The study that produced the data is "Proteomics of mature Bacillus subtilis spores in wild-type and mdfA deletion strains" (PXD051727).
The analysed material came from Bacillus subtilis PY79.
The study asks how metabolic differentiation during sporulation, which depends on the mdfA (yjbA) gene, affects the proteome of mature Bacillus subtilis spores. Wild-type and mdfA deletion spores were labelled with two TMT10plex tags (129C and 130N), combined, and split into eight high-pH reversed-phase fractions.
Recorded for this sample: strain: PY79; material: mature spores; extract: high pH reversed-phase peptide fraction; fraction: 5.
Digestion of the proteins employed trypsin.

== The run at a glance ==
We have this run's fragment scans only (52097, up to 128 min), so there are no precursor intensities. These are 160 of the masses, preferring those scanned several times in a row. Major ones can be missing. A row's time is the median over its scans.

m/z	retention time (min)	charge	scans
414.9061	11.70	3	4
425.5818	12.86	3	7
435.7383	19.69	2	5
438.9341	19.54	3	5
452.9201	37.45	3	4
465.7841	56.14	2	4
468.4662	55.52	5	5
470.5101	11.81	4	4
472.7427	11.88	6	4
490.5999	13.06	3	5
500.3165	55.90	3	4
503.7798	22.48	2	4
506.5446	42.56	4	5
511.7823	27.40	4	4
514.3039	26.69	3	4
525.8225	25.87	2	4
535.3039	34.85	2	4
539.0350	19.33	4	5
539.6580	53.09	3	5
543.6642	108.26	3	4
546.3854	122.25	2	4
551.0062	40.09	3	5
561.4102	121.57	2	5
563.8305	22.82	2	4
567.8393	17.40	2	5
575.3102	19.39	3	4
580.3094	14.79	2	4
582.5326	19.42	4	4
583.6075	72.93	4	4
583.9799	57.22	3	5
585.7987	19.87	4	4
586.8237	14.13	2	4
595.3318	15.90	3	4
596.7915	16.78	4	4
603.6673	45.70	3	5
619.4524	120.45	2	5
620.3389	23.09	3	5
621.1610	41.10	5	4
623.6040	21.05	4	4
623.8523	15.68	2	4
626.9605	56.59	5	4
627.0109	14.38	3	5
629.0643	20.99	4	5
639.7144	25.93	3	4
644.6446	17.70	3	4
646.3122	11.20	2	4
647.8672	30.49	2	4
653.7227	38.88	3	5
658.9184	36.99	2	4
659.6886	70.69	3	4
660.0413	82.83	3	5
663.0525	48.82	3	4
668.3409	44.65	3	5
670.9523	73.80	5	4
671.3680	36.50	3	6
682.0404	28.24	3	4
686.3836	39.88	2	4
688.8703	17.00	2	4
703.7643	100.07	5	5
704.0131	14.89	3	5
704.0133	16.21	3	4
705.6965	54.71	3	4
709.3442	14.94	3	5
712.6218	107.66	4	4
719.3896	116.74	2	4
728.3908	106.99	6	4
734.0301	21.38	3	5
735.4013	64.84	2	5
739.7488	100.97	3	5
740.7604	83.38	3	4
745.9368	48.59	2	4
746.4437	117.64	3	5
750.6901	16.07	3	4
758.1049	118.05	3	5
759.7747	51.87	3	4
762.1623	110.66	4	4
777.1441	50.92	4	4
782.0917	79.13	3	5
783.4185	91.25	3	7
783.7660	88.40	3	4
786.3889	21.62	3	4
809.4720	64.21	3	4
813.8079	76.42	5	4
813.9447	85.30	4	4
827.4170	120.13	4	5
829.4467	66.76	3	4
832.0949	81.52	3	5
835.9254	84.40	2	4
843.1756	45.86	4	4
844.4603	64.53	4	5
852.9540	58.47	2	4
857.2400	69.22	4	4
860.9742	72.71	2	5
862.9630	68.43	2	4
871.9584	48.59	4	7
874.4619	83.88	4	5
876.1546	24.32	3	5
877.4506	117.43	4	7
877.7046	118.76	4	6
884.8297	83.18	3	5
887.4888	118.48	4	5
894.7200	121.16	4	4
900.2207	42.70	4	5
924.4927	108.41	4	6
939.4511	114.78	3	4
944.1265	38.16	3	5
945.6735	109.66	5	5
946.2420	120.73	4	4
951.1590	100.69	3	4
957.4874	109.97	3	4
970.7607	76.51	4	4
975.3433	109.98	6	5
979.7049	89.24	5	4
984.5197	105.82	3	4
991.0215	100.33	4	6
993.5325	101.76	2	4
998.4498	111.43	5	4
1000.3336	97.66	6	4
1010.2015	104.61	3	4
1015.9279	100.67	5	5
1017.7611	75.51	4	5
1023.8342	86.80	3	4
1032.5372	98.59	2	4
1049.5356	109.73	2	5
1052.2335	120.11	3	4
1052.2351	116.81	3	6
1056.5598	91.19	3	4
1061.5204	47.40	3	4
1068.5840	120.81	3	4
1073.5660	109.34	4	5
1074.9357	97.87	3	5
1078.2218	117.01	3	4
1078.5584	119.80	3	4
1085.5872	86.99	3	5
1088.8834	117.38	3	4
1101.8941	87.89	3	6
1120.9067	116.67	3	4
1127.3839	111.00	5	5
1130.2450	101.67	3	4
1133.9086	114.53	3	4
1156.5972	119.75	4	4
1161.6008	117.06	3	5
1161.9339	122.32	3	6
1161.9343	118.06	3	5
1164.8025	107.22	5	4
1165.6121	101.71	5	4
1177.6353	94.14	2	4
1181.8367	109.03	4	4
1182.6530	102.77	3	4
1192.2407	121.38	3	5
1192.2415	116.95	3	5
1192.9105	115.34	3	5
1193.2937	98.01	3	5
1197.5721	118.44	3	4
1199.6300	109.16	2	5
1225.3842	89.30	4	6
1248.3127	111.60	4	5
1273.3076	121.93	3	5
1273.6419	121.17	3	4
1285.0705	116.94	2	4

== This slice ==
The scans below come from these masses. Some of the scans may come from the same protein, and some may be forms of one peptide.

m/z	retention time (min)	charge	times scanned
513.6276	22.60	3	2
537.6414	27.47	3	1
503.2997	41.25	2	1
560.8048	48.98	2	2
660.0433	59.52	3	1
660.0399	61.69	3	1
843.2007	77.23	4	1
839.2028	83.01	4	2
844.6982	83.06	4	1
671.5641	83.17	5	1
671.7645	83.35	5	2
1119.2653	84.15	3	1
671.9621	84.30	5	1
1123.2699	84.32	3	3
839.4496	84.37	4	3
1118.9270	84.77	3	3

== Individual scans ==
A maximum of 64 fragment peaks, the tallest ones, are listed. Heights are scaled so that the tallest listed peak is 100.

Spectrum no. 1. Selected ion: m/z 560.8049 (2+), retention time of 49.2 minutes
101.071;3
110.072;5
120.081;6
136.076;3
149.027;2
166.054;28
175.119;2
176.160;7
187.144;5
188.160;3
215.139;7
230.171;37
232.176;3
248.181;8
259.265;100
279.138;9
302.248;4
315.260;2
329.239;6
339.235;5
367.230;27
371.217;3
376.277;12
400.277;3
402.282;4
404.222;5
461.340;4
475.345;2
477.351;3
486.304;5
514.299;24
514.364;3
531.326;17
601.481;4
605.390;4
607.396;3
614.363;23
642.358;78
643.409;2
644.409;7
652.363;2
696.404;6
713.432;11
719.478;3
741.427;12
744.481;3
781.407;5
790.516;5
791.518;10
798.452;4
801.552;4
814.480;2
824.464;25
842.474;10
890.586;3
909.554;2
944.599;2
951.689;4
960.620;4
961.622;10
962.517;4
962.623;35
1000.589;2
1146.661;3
Labelled peaks: 101.071 [imm Q], 110.072 [imm H], 120.081 [imm F], 166.054 [y1], 215.139 [y2-CH4SO], 230.171 [tag ion], 279.138 [y2], 339.235 [a1], 367.230 [b1], 371.217 [b4++], 486.304 [a2], 514.299 [b2], 614.363 [a3], 642.358 [b3], 713.432 [a4], 741.427 [b4], 814.480 [a5], 824.464 [b5-H2O], 842.474 [b5]
Best candidate: [TMT6plex]-HFQVTLM[Oxidation] (confident, 99%)

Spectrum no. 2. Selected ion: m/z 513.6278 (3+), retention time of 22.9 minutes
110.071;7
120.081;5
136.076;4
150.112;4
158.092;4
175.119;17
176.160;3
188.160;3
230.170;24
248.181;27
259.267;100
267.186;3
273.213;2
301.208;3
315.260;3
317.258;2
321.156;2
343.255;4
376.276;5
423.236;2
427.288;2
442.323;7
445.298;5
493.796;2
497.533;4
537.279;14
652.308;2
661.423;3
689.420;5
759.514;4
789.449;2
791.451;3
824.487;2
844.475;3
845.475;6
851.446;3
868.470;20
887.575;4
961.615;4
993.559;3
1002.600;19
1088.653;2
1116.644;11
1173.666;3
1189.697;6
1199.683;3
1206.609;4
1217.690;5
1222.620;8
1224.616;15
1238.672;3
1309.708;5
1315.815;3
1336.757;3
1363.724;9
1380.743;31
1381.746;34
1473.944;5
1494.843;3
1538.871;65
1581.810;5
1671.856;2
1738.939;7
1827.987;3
Labelled peaks: 120.081 [imm F], 158.092 [y1-NH3], 175.119 [y1], 230.170 [tag ion], 273.213 [a1], 301.208 [b1], 423.236 [y3], 537.279 [y4], 652.308 [y5], 759.514 [b3], 887.575 [b4], 1002.600 [b5], 1088.653 [a6], 1116.644 [b6], 1189.697 [a7], 1199.683 [b7-H2O], 1217.690 [b7], 1238.672 [y8], 1538.871 [precursor]
Best candidate: [TMT6plex]-ATK[TMT6plex]QN[Deamidated]NTFR (confident, 99%)

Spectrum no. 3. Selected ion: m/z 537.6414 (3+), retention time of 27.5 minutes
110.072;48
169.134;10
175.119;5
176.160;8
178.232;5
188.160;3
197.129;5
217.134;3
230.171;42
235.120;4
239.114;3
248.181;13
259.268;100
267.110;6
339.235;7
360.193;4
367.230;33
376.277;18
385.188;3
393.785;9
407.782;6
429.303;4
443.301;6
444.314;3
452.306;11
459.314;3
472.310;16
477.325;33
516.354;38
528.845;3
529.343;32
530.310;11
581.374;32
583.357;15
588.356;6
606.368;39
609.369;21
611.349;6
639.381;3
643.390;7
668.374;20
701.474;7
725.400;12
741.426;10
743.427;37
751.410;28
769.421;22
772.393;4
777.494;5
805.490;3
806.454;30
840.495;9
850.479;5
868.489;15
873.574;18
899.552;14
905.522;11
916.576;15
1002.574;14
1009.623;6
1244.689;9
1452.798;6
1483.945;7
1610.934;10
Labelled peaks: 110.072 [imm H], 230.171 [tag ion], 339.235 [a1], 367.230 [b1], 376.277 [y1], 459.314 [y2-H2O], 477.325 [y2], 583.357 [a3], 588.356 [y3-H2O], 606.368 [y3], 611.349 [b3], 668.374 [b4], 741.426 [a5], 743.427 [y4], 751.410 [b5-H2O], 769.421 [b5], 840.495 [a6], 850.479 [b6-H2O], 868.489 [b6], 1244.689 [y9]
Best candidate: [TMT6plex]-HPFGTVHETK[TMT6plex] (confident, 99%)

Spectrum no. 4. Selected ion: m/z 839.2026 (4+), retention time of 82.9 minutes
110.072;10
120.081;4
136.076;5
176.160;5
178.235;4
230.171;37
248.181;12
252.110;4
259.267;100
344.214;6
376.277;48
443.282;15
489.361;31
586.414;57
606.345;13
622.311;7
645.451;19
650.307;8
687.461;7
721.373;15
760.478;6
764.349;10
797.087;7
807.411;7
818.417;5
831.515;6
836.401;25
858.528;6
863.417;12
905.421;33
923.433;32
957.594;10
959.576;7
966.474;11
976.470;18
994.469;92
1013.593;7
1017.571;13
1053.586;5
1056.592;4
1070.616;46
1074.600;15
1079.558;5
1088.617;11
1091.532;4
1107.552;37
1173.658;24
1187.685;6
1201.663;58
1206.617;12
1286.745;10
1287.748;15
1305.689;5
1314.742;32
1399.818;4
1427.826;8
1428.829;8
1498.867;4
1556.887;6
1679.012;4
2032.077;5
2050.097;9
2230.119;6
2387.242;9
Labelled peaks: 110.072 [imm H], 136.076 [imm Y], 230.171 [tag ion], 252.110 [internal HN], 344.214 [b1], 376.277 [y1], 443.282 [b2], 489.361 [y2], 586.414 [y3], 606.345 [b3], 650.307 [internal PAGTWH], 687.461 [y4], 721.373 [b4], 836.401 [b5], 858.528 [y6], 905.421 [b6-H2O], 923.433 [b6], 959.576 [y7], 966.474 [a7], 994.469 [b7], 1056.592 [y8-NH3], 1074.600 [y18++], 1079.558 [a8], 1107.552 [b8], 1206.617 [b9], 1305.689 [b10], 1399.818 [y11], 2032.077 [y17-NH3]
Best candidate: [TMT6plex]-NVYDDSAIVVPAGTWHNVINTGNTPLK[TMT6plex] (confident, 99%)

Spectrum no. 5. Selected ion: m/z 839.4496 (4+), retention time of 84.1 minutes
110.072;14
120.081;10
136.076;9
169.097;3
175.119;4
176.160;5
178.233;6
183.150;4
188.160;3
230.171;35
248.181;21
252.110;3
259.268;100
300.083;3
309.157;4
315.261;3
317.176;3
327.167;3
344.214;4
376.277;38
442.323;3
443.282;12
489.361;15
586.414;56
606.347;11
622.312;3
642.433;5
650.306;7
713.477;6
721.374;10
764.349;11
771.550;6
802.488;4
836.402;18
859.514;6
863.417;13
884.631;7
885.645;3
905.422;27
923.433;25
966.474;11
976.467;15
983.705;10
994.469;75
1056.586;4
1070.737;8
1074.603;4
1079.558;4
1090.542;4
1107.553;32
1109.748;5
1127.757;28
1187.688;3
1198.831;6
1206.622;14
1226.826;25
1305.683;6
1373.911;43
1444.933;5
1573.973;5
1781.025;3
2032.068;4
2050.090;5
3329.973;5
Against scan 4, the neutral mass is about 0.99 Da heavier. Recurring here: that scan's b6, b7, b8, b9, b10, y1, y2 and y3. Shifted by that mass: that scan's y6 to 859.514.
Labelled peaks: 110.072 [imm H], 136.076 [imm Y], 169.097 [internal PA], 230.171 [tag ion], 252.110 [internal HN], 327.167 [internal PAGT], 344.214 [b1], 376.277 [y1], 443.282 [b2], 489.361 [y2], 586.414 [y3], 606.347 [b3], 650.306 [internal PAGTWH], 721.374 [b4], 802.488 [y5], 836.402 [b5], 859.514 [y6], 905.422 [b6-H2O], 923.433 [b6], 966.474 [a7], 976.467 [b7-H2O], 994.469 [b7], 1056.586 [y8-H2O], 1074.603 [y8], 1079.558 [a8], 1107.553 [b8], 1187.688 [y9], 1206.622 [b9], 1305.683 [b10], 2050.090 [y17]
Best candidate: [TMT6plex]-NVYDDSAIVVPAGTWHNVINTGN[Deamidated]TPLK[TMT6plex] (fairly confident, 95%)

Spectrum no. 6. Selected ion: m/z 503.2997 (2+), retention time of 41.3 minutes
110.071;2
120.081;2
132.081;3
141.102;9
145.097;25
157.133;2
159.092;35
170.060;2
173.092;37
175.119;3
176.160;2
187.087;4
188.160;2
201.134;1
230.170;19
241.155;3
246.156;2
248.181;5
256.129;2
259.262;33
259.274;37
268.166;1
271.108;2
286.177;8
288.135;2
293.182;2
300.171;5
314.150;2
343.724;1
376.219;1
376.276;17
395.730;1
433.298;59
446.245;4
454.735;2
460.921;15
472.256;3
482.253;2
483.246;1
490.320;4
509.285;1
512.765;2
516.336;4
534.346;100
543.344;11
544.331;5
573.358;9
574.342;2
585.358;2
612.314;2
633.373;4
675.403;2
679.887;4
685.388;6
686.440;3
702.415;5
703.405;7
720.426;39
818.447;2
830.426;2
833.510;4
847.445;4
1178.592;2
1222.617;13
Labelled peaks: 145.097 [a2], 159.092 [imm W], 173.092 [b2], 230.170 [tag ion], 268.166 [b3-H2O], 286.177 [b3], 288.135 [internal WT], 300.171 [internal LW], 376.276 [y1], 433.298 [y2], 472.256 [b4], 516.336 [y3-H2O], 534.346 [y3], 612.314 [b6-H2O], 702.415 [y4-H2O], 703.405 [y4-NH3], 720.426 [y4], 833.510 [y5]
Best candidate: TALWTGK[TMT6plex] (confident, 98%)

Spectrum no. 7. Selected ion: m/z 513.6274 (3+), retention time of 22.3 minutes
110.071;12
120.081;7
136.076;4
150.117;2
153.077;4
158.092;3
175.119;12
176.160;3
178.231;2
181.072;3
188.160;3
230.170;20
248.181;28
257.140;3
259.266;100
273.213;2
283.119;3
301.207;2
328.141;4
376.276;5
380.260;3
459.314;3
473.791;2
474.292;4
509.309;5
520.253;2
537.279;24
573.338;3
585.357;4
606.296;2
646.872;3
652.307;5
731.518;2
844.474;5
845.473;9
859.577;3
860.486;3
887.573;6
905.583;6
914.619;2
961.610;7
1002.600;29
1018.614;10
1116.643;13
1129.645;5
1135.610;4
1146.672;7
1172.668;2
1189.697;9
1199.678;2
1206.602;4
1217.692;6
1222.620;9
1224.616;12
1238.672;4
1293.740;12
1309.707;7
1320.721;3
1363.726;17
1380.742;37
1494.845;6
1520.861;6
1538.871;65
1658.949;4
The same precursor as scan 2. Recurring here: scan 2's b4, b5, b6, b7, y1, y4, y5 and y8.
Labelled peaks: 120.081 [imm F], 158.092 [y1-NH3], 175.119 [y1], 230.170 [tag ion], 273.213 [a1], 301.207 [b1], 380.260 [b3++], 520.253 [y4-NH3], 537.279 [y4], 652.307 [y5], 731.518 [a3], 859.577 [a4], 887.573 [b4], 1002.600 [b5], 1116.643 [b6], 1189.697 [a7], 1199.678 [b7-H2O], 1217.692 [b7], 1238.672 [y8], 1538.871 [precursor]
Best candidate: [TMT6plex]-ATK[TMT6plex]QN[Deamidated]NTFR (confident, 99%)

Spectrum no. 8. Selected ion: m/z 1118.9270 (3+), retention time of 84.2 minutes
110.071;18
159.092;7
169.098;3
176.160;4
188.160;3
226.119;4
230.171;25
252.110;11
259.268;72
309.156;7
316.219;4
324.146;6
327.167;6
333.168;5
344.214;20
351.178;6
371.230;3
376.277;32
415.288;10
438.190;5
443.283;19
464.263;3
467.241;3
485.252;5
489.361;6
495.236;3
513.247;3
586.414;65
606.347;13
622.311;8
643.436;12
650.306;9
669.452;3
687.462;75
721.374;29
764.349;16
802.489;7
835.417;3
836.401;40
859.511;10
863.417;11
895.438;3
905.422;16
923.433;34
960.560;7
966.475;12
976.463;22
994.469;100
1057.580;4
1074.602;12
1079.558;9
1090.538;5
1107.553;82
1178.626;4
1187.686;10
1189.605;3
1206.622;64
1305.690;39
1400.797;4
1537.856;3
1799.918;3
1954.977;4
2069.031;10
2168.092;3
Same neutral mass as scan 5, at another charge and at about the same time. Shared peaks include scan 5's b10, y1, y2, y3, y5, y6, y8 and y9.
Labelled peaks: 110.071 [imm H], 159.092 [imm W], 169.098 [internal PA], 226.119 [internal PAG], 230.171 [tag ion], 252.110 [internal HN], 316.219 [a1], 324.146 [internal WH], 327.167 [internal PAGT], 344.214 [b1], 351.178 [internal HNV], 371.230 [internal SAIV], 376.277 [y1], 415.288 [a2], 438.190 [internal WHN], 443.283 [b2], 464.263 [internal HNVI], 489.361 [y2], 513.247 [internal PAGTW], 586.414 [y3], 606.347 [b3], 650.306 [internal PAGTWH], 669.452 [y4-H2O], 687.462 [y4], 721.374 [b4], 802.489 [y5], 836.401 [b5], 859.511 [y6], 895.438 [a6], 905.422 [b6-H2O], 923.433 [b6], 960.560 [y7], 966.475 [a7], 976.463 [b7-H2O], 994.469 [b7], 1057.580 [y8-NH3], 1074.602 [y8], 1079.558 [a8], 1107.553 [b8], 1178.626 [a9], 1187.686 [y9], 1189.605 [b9-NH3], 1206.622 [b9], 1305.690 [b10], 1400.797 [y11], 1537.856 [y12], 1799.918 [b15-H2O], 1954.977 [b16], 2069.031 [b17], 2168.092 [b18]
Best candidate: [TMT6plex]-NVYDDSAIVVPAGTWHNVINTGN[Deamidated]TPLK[TMT6plex] (confident, 99%)

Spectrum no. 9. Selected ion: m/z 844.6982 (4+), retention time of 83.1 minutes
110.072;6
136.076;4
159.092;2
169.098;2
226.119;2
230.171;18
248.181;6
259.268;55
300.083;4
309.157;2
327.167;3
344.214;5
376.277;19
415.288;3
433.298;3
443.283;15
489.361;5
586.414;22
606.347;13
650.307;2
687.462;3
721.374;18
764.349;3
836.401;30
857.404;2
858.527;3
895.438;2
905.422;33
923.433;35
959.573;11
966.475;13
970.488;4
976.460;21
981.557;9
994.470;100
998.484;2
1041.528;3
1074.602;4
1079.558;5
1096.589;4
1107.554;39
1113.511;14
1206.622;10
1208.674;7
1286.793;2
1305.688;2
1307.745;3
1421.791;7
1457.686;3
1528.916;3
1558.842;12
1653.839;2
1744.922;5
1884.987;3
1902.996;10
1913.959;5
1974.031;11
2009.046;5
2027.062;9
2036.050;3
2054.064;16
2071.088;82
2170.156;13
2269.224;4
Labelled peaks: nothing assigned
Best candidate: none found

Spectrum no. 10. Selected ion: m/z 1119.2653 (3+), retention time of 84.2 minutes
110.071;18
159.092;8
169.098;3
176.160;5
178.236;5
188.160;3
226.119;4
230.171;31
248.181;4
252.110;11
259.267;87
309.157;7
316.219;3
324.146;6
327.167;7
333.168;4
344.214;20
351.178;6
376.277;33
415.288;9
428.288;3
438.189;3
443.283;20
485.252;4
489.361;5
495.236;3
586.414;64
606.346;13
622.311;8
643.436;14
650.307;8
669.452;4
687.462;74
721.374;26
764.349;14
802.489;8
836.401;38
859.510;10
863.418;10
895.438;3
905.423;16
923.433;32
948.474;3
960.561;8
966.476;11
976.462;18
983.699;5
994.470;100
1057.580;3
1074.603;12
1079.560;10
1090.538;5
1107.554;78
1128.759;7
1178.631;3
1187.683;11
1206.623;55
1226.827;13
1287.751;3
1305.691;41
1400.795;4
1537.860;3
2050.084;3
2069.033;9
Labelled peaks: 110.071 [imm H], 159.092 [imm W], 169.098 [internal PA], 226.119 [internal PAG], 230.171 [tag ion], 252.110 [internal HN], 316.219 [a1], 324.146 [internal WH], 327.167 [internal PAGT], 344.214 [b1], 351.178 [internal HNV], 376.277 [y1], 415.288 [a2], 438.189 [internal WHN], 443.283 [b2], 489.361 [y2], 586.414 [y3], 606.346 [b3], 650.307 [internal PAGTWH], 669.452 [y4-H2O], 687.462 [y4], 721.374 [b4], 802.489 [y5], 836.401 [b5], 859.510 [y6], 895.438 [a6], 905.423 [b6-H2O], 923.433 [b6], 960.561 [y7], 966.476 [a7], 976.462 [b7-H2O], 994.470 [b7], 1057.580 [y8-NH3], 1074.603 [y8], 1079.560 [a8], 1107.554 [b8], 1178.631 [a9], 1187.683 [y9], 1206.623 [b9], 1305.691 [b10], 1400.795 [y11], 1537.860 [y12], 2050.084 [y17], 2069.033 [b17]
Best candidate: [TMT6plex]-NVYDDSAIVVPAGTWHNVINTGN[Deamidated]TPLK[TMT6plex] isolated at M+1 (fairly confident, 90%)

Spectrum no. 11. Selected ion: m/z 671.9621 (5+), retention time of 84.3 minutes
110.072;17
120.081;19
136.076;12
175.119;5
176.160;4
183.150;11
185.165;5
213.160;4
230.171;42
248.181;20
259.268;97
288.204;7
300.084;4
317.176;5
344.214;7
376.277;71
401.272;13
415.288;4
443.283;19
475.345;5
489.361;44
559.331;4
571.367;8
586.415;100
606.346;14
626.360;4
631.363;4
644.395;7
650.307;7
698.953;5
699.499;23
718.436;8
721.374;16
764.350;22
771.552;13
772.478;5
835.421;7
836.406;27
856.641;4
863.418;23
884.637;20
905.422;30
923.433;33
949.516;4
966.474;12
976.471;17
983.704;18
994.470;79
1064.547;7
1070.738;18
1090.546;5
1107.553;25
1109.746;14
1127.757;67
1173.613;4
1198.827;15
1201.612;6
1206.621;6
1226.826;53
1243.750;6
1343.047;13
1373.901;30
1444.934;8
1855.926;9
Labelled peaks: 110.072 [imm H], 136.076 [imm Y], 185.165 [internal IV-CO], 213.160 [internal IV], 230.171 [tag ion], 344.214 [b1], 376.277 [y1], 415.288 [a2], 443.283 [b2], 489.361 [y2], 586.415 [y3], 606.346 [b3], 650.307 [internal PAGTWH], 721.374 [b4], 836.406 [b5], 905.422 [b6-H2O], 923.433 [b6], 966.474 [a7], 994.470 [b7], 1107.553 [b8], 1206.621 [b9]
Best candidate: [TMT6plex]-NVYDDSAIVVPAGTWHNVIN[Deamidated]TGNTPLK[TMT6plex] isolated at M+1 (tentative, 45%); alternatively [TMT6plex]-NVYDDSAIVVPAGTWHNVINTGN[Deamidated]TPLK[TMT6plex] isolated at M+1 (tentative, 40%); alternatively other (doubtful, 15%)

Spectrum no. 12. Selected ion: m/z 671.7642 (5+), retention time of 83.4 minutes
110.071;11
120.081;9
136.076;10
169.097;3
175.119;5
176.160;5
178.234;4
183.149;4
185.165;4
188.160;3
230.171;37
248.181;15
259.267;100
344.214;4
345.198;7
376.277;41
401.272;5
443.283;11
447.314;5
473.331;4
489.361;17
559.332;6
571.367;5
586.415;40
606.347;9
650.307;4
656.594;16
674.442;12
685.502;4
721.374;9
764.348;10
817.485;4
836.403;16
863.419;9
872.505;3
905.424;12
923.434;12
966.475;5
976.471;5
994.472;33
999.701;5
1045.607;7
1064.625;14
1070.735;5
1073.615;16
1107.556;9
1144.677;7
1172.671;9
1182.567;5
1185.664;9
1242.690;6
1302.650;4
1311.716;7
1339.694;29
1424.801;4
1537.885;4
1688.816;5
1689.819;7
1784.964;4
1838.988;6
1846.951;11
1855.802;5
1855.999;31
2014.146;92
Labelled peaks: 110.071 [imm H], 136.076 [imm Y], 230.171 [tag ion], 344.214 [b1], 376.277 [y1], 443.283 [b2], 489.361 [y2], 586.415 [y3], 606.347 [b3], 650.307 [internal PAGTWH], 721.374 [b4], 836.403 [b5], 905.424 [b6-H2O], 923.434 [b6], 966.475 [a7], 994.472 [b7], 1073.615 [y8], 1107.556 [b8]
Best candidate: [TMT6plex]-NVYDDSAIVVPAGTWHNVINTGNTPLK[TMT6plex] isolated at M+1 (fairly confident, 85%); alternatively other (doubtful, 15%)

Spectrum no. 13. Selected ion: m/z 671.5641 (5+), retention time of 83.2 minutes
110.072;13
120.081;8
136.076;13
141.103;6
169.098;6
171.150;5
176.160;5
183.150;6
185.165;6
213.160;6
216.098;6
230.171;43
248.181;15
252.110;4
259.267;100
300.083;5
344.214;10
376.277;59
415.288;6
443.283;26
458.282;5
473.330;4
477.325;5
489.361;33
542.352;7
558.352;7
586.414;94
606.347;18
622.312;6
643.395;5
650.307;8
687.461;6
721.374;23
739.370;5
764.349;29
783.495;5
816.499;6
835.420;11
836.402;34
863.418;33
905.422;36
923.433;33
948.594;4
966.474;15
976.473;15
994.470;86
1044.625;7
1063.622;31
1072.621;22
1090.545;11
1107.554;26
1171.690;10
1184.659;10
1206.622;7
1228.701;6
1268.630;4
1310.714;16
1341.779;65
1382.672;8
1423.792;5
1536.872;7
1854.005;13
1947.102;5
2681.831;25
Same neutral mass as scan 4, in a different charge state and at about the same time. Shared peaks include scan 4's b6, b7, b8, b9, y1, y2, y3 and y4.
Labelled peaks: 110.072 [imm H], 136.076 [imm Y], 141.103 [internal PA-CO], 169.098 [internal PA], 185.165 [internal IV-CO], 213.160 [internal IV], 216.098 [internal NT], 230.171 [tag ion], 252.110 [internal HN], 344.214 [b1], 376.277 [y1], 415.288 [a2], 443.283 [b2], 489.361 [y2], 586.414 [y3], 606.347 [b3], 643.395 [y10++], 650.307 [internal PAGTWH], 687.461 [y4], 721.374 [b4], 783.495 [y5-H2O], 836.402 [b5], 905.422 [b6-H2O], 923.433 [b6], 966.474 [a7], 994.470 [b7], 1107.554 [b8], 1206.622 [b9], 1268.630 [b22-NH3++], 1536.872 [y12]
Best candidate: [TMT6plex]-NVYDDSAIVVPAGTWHNVINTGNTPLK[TMT6plex] (confident, 99%)

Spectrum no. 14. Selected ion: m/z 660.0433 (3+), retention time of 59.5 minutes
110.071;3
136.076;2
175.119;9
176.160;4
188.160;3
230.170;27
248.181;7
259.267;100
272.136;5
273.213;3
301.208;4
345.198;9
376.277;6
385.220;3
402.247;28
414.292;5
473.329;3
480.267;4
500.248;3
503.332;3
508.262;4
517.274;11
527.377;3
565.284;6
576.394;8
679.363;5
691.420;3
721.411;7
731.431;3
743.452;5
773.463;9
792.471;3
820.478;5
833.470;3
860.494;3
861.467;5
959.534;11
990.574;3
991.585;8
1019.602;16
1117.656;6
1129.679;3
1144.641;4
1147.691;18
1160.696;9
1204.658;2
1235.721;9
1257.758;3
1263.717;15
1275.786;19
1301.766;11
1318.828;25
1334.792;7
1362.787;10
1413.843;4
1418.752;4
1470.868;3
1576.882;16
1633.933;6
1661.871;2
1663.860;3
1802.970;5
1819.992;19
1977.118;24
Labelled peaks: 136.076 [imm Y], 175.119 [y1], 230.170 [tag ion], 272.136 [y2-NH3], 345.198 [b1], 385.220 [y3-NH3], 402.247 [y3], 480.267 [y8++], 500.248 [y4-NH3], 508.262 [b2], 517.274 [y4], 565.284 [b3], 731.431 [b9++], 959.534 [y8], 1019.602 [b5], 1235.721 [a7], 1263.717 [b7], 1334.792 [a8], 1362.787 [b8], 1413.843 [y10], 1470.868 [y11], 1576.882 [b10], 1633.933 [y12]
Best candidate: [TMT6plex]-DYGPK[TMT6plex]PFVVN[Deamidated]INR (confident, 99%)

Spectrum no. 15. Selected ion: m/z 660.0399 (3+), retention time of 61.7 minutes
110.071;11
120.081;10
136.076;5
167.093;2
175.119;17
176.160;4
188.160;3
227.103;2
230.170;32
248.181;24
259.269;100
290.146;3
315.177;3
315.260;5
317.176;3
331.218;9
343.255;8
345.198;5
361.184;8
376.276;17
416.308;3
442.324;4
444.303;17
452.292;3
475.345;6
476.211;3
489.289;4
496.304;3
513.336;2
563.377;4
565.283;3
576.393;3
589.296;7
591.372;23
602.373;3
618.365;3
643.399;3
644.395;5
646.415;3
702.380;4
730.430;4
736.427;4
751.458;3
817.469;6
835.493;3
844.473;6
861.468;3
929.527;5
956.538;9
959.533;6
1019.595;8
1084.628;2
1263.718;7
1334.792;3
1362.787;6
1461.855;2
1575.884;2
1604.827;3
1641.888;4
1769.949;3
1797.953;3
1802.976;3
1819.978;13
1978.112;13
The same precursor as scan 14, but 2 min later. A modification may sit on another residue here, which would move the fragments between the two sites. Shared peaks include that scan's b1, b3, b5, b7, b8, y1 and y8.
Labelled peaks: 120.081 [imm F], 136.076 [imm Y], 175.119 [y1], 230.170 [tag ion], 290.146 [y2], 345.198 [b1], 565.283 [b3], 817.469 [y12++], 959.533 [y8], 1019.595 [b5], 1263.718 [b7], 1334.792 [a8], 1362.787 [b8], 1461.855 [b9], 1575.884 [b10], 1978.112 [precursor]
Best candidate: [TMT6plex]-DYGPK[TMT6plex]PFVVNIN[Deamidated]R (confident, 98%)

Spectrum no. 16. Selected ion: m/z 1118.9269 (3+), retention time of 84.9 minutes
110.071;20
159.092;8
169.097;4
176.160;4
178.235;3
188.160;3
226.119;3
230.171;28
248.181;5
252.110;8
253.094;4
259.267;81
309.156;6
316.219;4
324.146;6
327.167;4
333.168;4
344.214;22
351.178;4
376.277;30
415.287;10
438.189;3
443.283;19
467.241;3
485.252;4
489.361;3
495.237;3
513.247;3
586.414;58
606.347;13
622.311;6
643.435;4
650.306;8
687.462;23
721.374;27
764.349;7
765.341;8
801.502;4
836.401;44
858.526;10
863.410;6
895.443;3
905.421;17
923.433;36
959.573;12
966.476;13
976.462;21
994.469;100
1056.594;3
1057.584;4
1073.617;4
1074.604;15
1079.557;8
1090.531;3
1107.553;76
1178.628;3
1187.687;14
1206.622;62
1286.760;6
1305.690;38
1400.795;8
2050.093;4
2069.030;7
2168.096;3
The same precursor as scan 8. A modification may sit on another residue here, which would move the fragments between the two sites. Recurring here: that scan's b18, y1, y2, y3, y4, y8, y9 and y11.
Labelled peaks: 110.071 [imm H], 159.092 [imm W], 169.097 [internal PA], 226.119 [internal PAG], 230.171 [tag ion], 252.110 [internal HN], 316.219 [a1], 324.146 [internal WH], 327.167 [internal PAGT], 344.214 [b1], 351.178 [internal HNV], 376.277 [y1], 415.287 [a2], 438.189 [internal WHN], 443.283 [b2], 489.361 [y2], 513.247 [internal PAGTW], 586.414 [y3], 606.347 [b3], 650.306 [internal PAGTWH], 687.462 [y4], 721.374 [b4], 801.502 [y5], 836.401 [b5], 858.526 [y6], 895.443 [a6], 905.421 [b6-H2O], 923.433 [b6], 959.573 [y7], 966.476 [a7], 976.462 [b7-H2O], 994.469 [b7], 1056.594 [y8-H2O], 1057.584 [y8-NH3], 1074.604 [y8], 1079.557 [a8], 1090.531 [b8-NH3], 1107.553 [b8], 1178.628 [a9], 1187.687 [y9], 1206.622 [b9], 1286.760 [y10], 1305.690 [b10], 1400.795 [y11], 2050.093 [y17], 2069.030 [b17], 2168.096 [b18]
Best candidate: [TMT6plex]-NVYDDSAIVVPAGTWHNVIN[Deamidated]TGNTPLK[TMT6plex] (confident, 99%)

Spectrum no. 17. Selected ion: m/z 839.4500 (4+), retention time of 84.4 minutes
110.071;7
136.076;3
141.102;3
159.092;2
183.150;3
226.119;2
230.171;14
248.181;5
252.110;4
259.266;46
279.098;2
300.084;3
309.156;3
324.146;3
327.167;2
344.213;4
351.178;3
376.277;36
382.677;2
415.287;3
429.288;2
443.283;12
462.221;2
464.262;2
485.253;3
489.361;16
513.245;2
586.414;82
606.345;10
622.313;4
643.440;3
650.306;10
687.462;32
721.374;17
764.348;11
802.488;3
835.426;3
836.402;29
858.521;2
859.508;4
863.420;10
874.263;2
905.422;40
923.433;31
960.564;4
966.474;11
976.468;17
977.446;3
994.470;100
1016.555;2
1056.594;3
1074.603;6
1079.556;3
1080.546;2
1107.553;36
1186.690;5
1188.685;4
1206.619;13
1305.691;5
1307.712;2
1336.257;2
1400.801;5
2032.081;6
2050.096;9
Same precursor as scan 5 and at about the same time. The peaks in common include scan 5's b10, y1, y2, y3, y5, y6, y8 and y17.
Labelled peaks: 110.071 [imm H], 136.076 [imm Y], 159.092 [imm W], 226.119 [internal PAG], 230.171 [tag ion], 252.110 [internal HN], 279.098 [internal YD], 324.146 [internal WH], 327.167 [internal PAGT], 344.213 [b1], 351.178 [internal HNV], 376.277 [y1], 415.287 [a2], 443.283 [b2], 464.262 [internal HNVI], 489.361 [y2], 513.245 [internal PAGTW], 586.414 [y3], 606.345 [b3], 650.306 [internal PAGTWH], 687.462 [y4], 721.374 [b4], 802.488 [y5], 836.402 [b5], 859.508 [y6], 905.422 [b6-H2O], 923.433 [b6], 960.564 [y7], 966.474 [a7], 976.468 [b7-H2O], 977.446 [b7-NH3], 994.470 [b7], 1016.555 [y17-H2O++], 1056.594 [y8-H2O], 1074.603 [y8], 1079.556 [a8], 1107.553 [b8], 1206.619 [b9], 1305.691 [b10], 1400.801 [y11], 2032.081 [y17-H2O], 2050.096 [y17]
Best candidate: [TMT6plex]-NVYDDSAIVVPAGTWHNVINTGN[Deamidated]TPLK[TMT6plex] (confident, 98%)

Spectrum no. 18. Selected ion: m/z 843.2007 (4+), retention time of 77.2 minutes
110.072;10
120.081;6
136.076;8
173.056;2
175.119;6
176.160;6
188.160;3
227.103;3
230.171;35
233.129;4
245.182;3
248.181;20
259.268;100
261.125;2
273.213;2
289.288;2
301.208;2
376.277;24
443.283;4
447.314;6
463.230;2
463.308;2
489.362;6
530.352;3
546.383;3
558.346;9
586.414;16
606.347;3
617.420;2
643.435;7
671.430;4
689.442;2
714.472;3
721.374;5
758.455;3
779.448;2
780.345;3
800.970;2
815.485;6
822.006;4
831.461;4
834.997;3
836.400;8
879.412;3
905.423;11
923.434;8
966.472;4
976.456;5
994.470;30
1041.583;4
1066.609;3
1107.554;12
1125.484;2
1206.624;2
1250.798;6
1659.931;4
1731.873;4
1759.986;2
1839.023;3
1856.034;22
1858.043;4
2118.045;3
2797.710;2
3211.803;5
Labelled peaks: 110.072 [imm H], 136.076 [imm Y], 230.171 [tag ion], 245.182 [y2++], 376.277 [y1], 443.283 [b2], 489.362 [y2], 586.414 [y3], 606.347 [b3], 721.374 [b4], 836.400 [b5], 905.423 [b6-H2O], 923.434 [b6], 966.472 [a7], 976.456 [b7-H2O], 994.470 [b7], 1107.554 [b8]
Best candidate: [TMT6plex]-NVYDDSAIIVPAGTWHN[Deamidated]VINTGNTPLK[TMT6plex] isolated at M+1 (doubtful, 25%); alternatively [TMT6plex]-NVYDDSAIIVPAGTWHNVIN[Deamidated]TGNTPLK[TMT6plex] isolated at M+1 (doubtful, 20%); alternatively [TMT6plex]-NVYDDSAIIVPAGTWHN[Deamidated]VIN[Deamidated]TGNTPLK[TMT6plex] (doubtful, 15%); alternatively [TMT6plex]-NVYDDSAIIVPAGTWHN[Deamidated]VINTGN[Deamidated]TPLK[TMT6plex] (doubtful, 10%); alternatively other (doubtful, 30%)

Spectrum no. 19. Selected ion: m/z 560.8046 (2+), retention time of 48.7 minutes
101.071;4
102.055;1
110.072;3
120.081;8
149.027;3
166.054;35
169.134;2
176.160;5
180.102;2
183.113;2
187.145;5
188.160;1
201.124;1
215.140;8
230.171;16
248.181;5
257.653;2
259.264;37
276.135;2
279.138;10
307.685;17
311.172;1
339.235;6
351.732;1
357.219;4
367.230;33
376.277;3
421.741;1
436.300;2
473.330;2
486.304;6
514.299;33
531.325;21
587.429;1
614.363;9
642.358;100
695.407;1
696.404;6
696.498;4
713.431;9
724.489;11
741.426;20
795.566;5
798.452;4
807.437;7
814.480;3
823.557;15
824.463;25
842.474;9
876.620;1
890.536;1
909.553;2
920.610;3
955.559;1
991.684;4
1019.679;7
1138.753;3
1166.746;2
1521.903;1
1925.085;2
The same precursor as scan 1. The peaks in common include scan 1's b1, b2, b3, b4, b5, y1 and y2.
Labelled peaks: 101.071 [imm Q], 102.055 [y1-CH4SO], 110.072 [imm H], 120.081 [imm F], 166.054 [y1], 183.113 [internal VT-H2O], 201.124 [internal VT], 215.140 [y2-CH4SO], 230.171 [tag ion], 276.135 [internal FQ], 279.138 [y2], 339.235 [a1], 367.230 [b1], 421.741 [b5++], 486.304 [a2], 514.299 [b2], 614.363 [a3], 642.358 [b3], 713.431 [a4], 741.426 [b4], 814.480 [a5], 824.463 [b5-H2O], 842.474 [b5], 955.559 [b6]
Best candidate: [TMT6plex]-HFQVTLM[Oxidation] (confident, 99%)

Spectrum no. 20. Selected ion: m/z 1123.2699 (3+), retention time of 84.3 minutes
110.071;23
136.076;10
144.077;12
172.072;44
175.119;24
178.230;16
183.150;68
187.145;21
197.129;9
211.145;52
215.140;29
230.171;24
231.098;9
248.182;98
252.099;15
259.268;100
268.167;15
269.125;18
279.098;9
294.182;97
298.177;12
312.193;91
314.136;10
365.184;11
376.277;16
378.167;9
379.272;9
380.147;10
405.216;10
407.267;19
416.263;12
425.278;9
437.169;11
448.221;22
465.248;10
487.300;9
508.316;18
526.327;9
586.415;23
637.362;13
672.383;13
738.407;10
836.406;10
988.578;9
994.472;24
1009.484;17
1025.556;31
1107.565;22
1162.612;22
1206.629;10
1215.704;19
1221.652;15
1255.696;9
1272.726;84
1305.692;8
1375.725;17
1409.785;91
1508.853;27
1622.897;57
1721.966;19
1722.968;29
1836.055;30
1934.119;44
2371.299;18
Labelled peaks: 110.071 [imm H], 136.076 [imm Y], 230.171 [tag ion], 376.277 [y1], 425.278 [b2-H2O], 586.415 [y3], 836.406 [b5], 994.472 [b7], 1107.565 [b8], 1722.968 [y13]
Best candidate: [TMT6plex]-NVYDDSAIIVPAGTWHNVINTGNTPLK[TMT6plex] (tentative, 45%); alternatively other (tentative, 55%)

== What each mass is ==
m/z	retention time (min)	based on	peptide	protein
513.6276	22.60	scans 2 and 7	[TMT6plex]-ATK[TMT6plex]QN[Deamidated]NTFR	yrkC
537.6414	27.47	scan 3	[TMT6plex]-HPFGTVHETK[TMT6plex]	yrkC
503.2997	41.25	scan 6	TALWTGK[TMT6plex]	yrkC
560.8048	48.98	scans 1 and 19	[TMT6plex]-HFQVTLM[Oxidation]	yrkC
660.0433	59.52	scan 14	[TMT6plex]-DYGPK[TMT6plex]PFVVN[Deamidated]INR	yrkC
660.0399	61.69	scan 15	[TMT6plex]-DYGPK[TMT6plex]PFVVNIN[Deamidated]R	yrkC
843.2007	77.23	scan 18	[TMT6plex]-NVYDDSAIIVPAGTWHN[Deamidated]VINTGNTPLK[TMT6plex] isolated at M+1 (only a guess)	a variant or close relative of yrkC, if the peptide is right
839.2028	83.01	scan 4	[TMT6plex]-NVYDDSAIVVPAGTWHNVINTGNTPLK[TMT6plex]	yrkC
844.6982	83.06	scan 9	no label	-
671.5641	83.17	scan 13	[TMT6plex]-NVYDDSAIVVPAGTWHNVINTGNTPLK[TMT6plex]	yrkC
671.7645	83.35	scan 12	[TMT6plex]-NVYDDSAIVVPAGTWHNVINTGNTPLK[TMT6plex] isolated at M+1	yrkC
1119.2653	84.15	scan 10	[TMT6plex]-NVYDDSAIVVPAGTWHNVINTGN[Deamidated]TPLK[TMT6plex] isolated at M+1	yrkC
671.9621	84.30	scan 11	[TMT6plex]-NVYDDSAIVVPAGTWHNVIN[Deamidated]TGNTPLK[TMT6plex] isolated at M+1 (uncertain)	yrkC
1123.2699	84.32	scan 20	[TMT6plex]-NVYDDSAIIVPAGTWHNVINTGNTPLK[TMT6plex] (only a guess)	a variant or close relative of yrkC, if the peptide is right
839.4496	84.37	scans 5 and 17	[TMT6plex]-NVYDDSAIVVPAGTWHNVINTGN[Deamidated]TPLK[TMT6plex]	yrkC
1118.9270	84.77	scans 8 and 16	[TMT6plex]-NVYDDSAIVVPAGTWHNVINTGN[Deamidated]TPLK[TMT6plex]	yrkC

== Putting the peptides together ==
- Scans 1, 2, 3, 4, 5, 6, 7, 8, 10, 11, 12, 13, 14, 15, 16, 17 and 19: 6 peptides of Uncharacterized protein YrkC (yrkC, P54430). These scans cover residues 55-90, 133-159 and 169-178 of its 186 residues. Scans 18 and 20 may belong here too.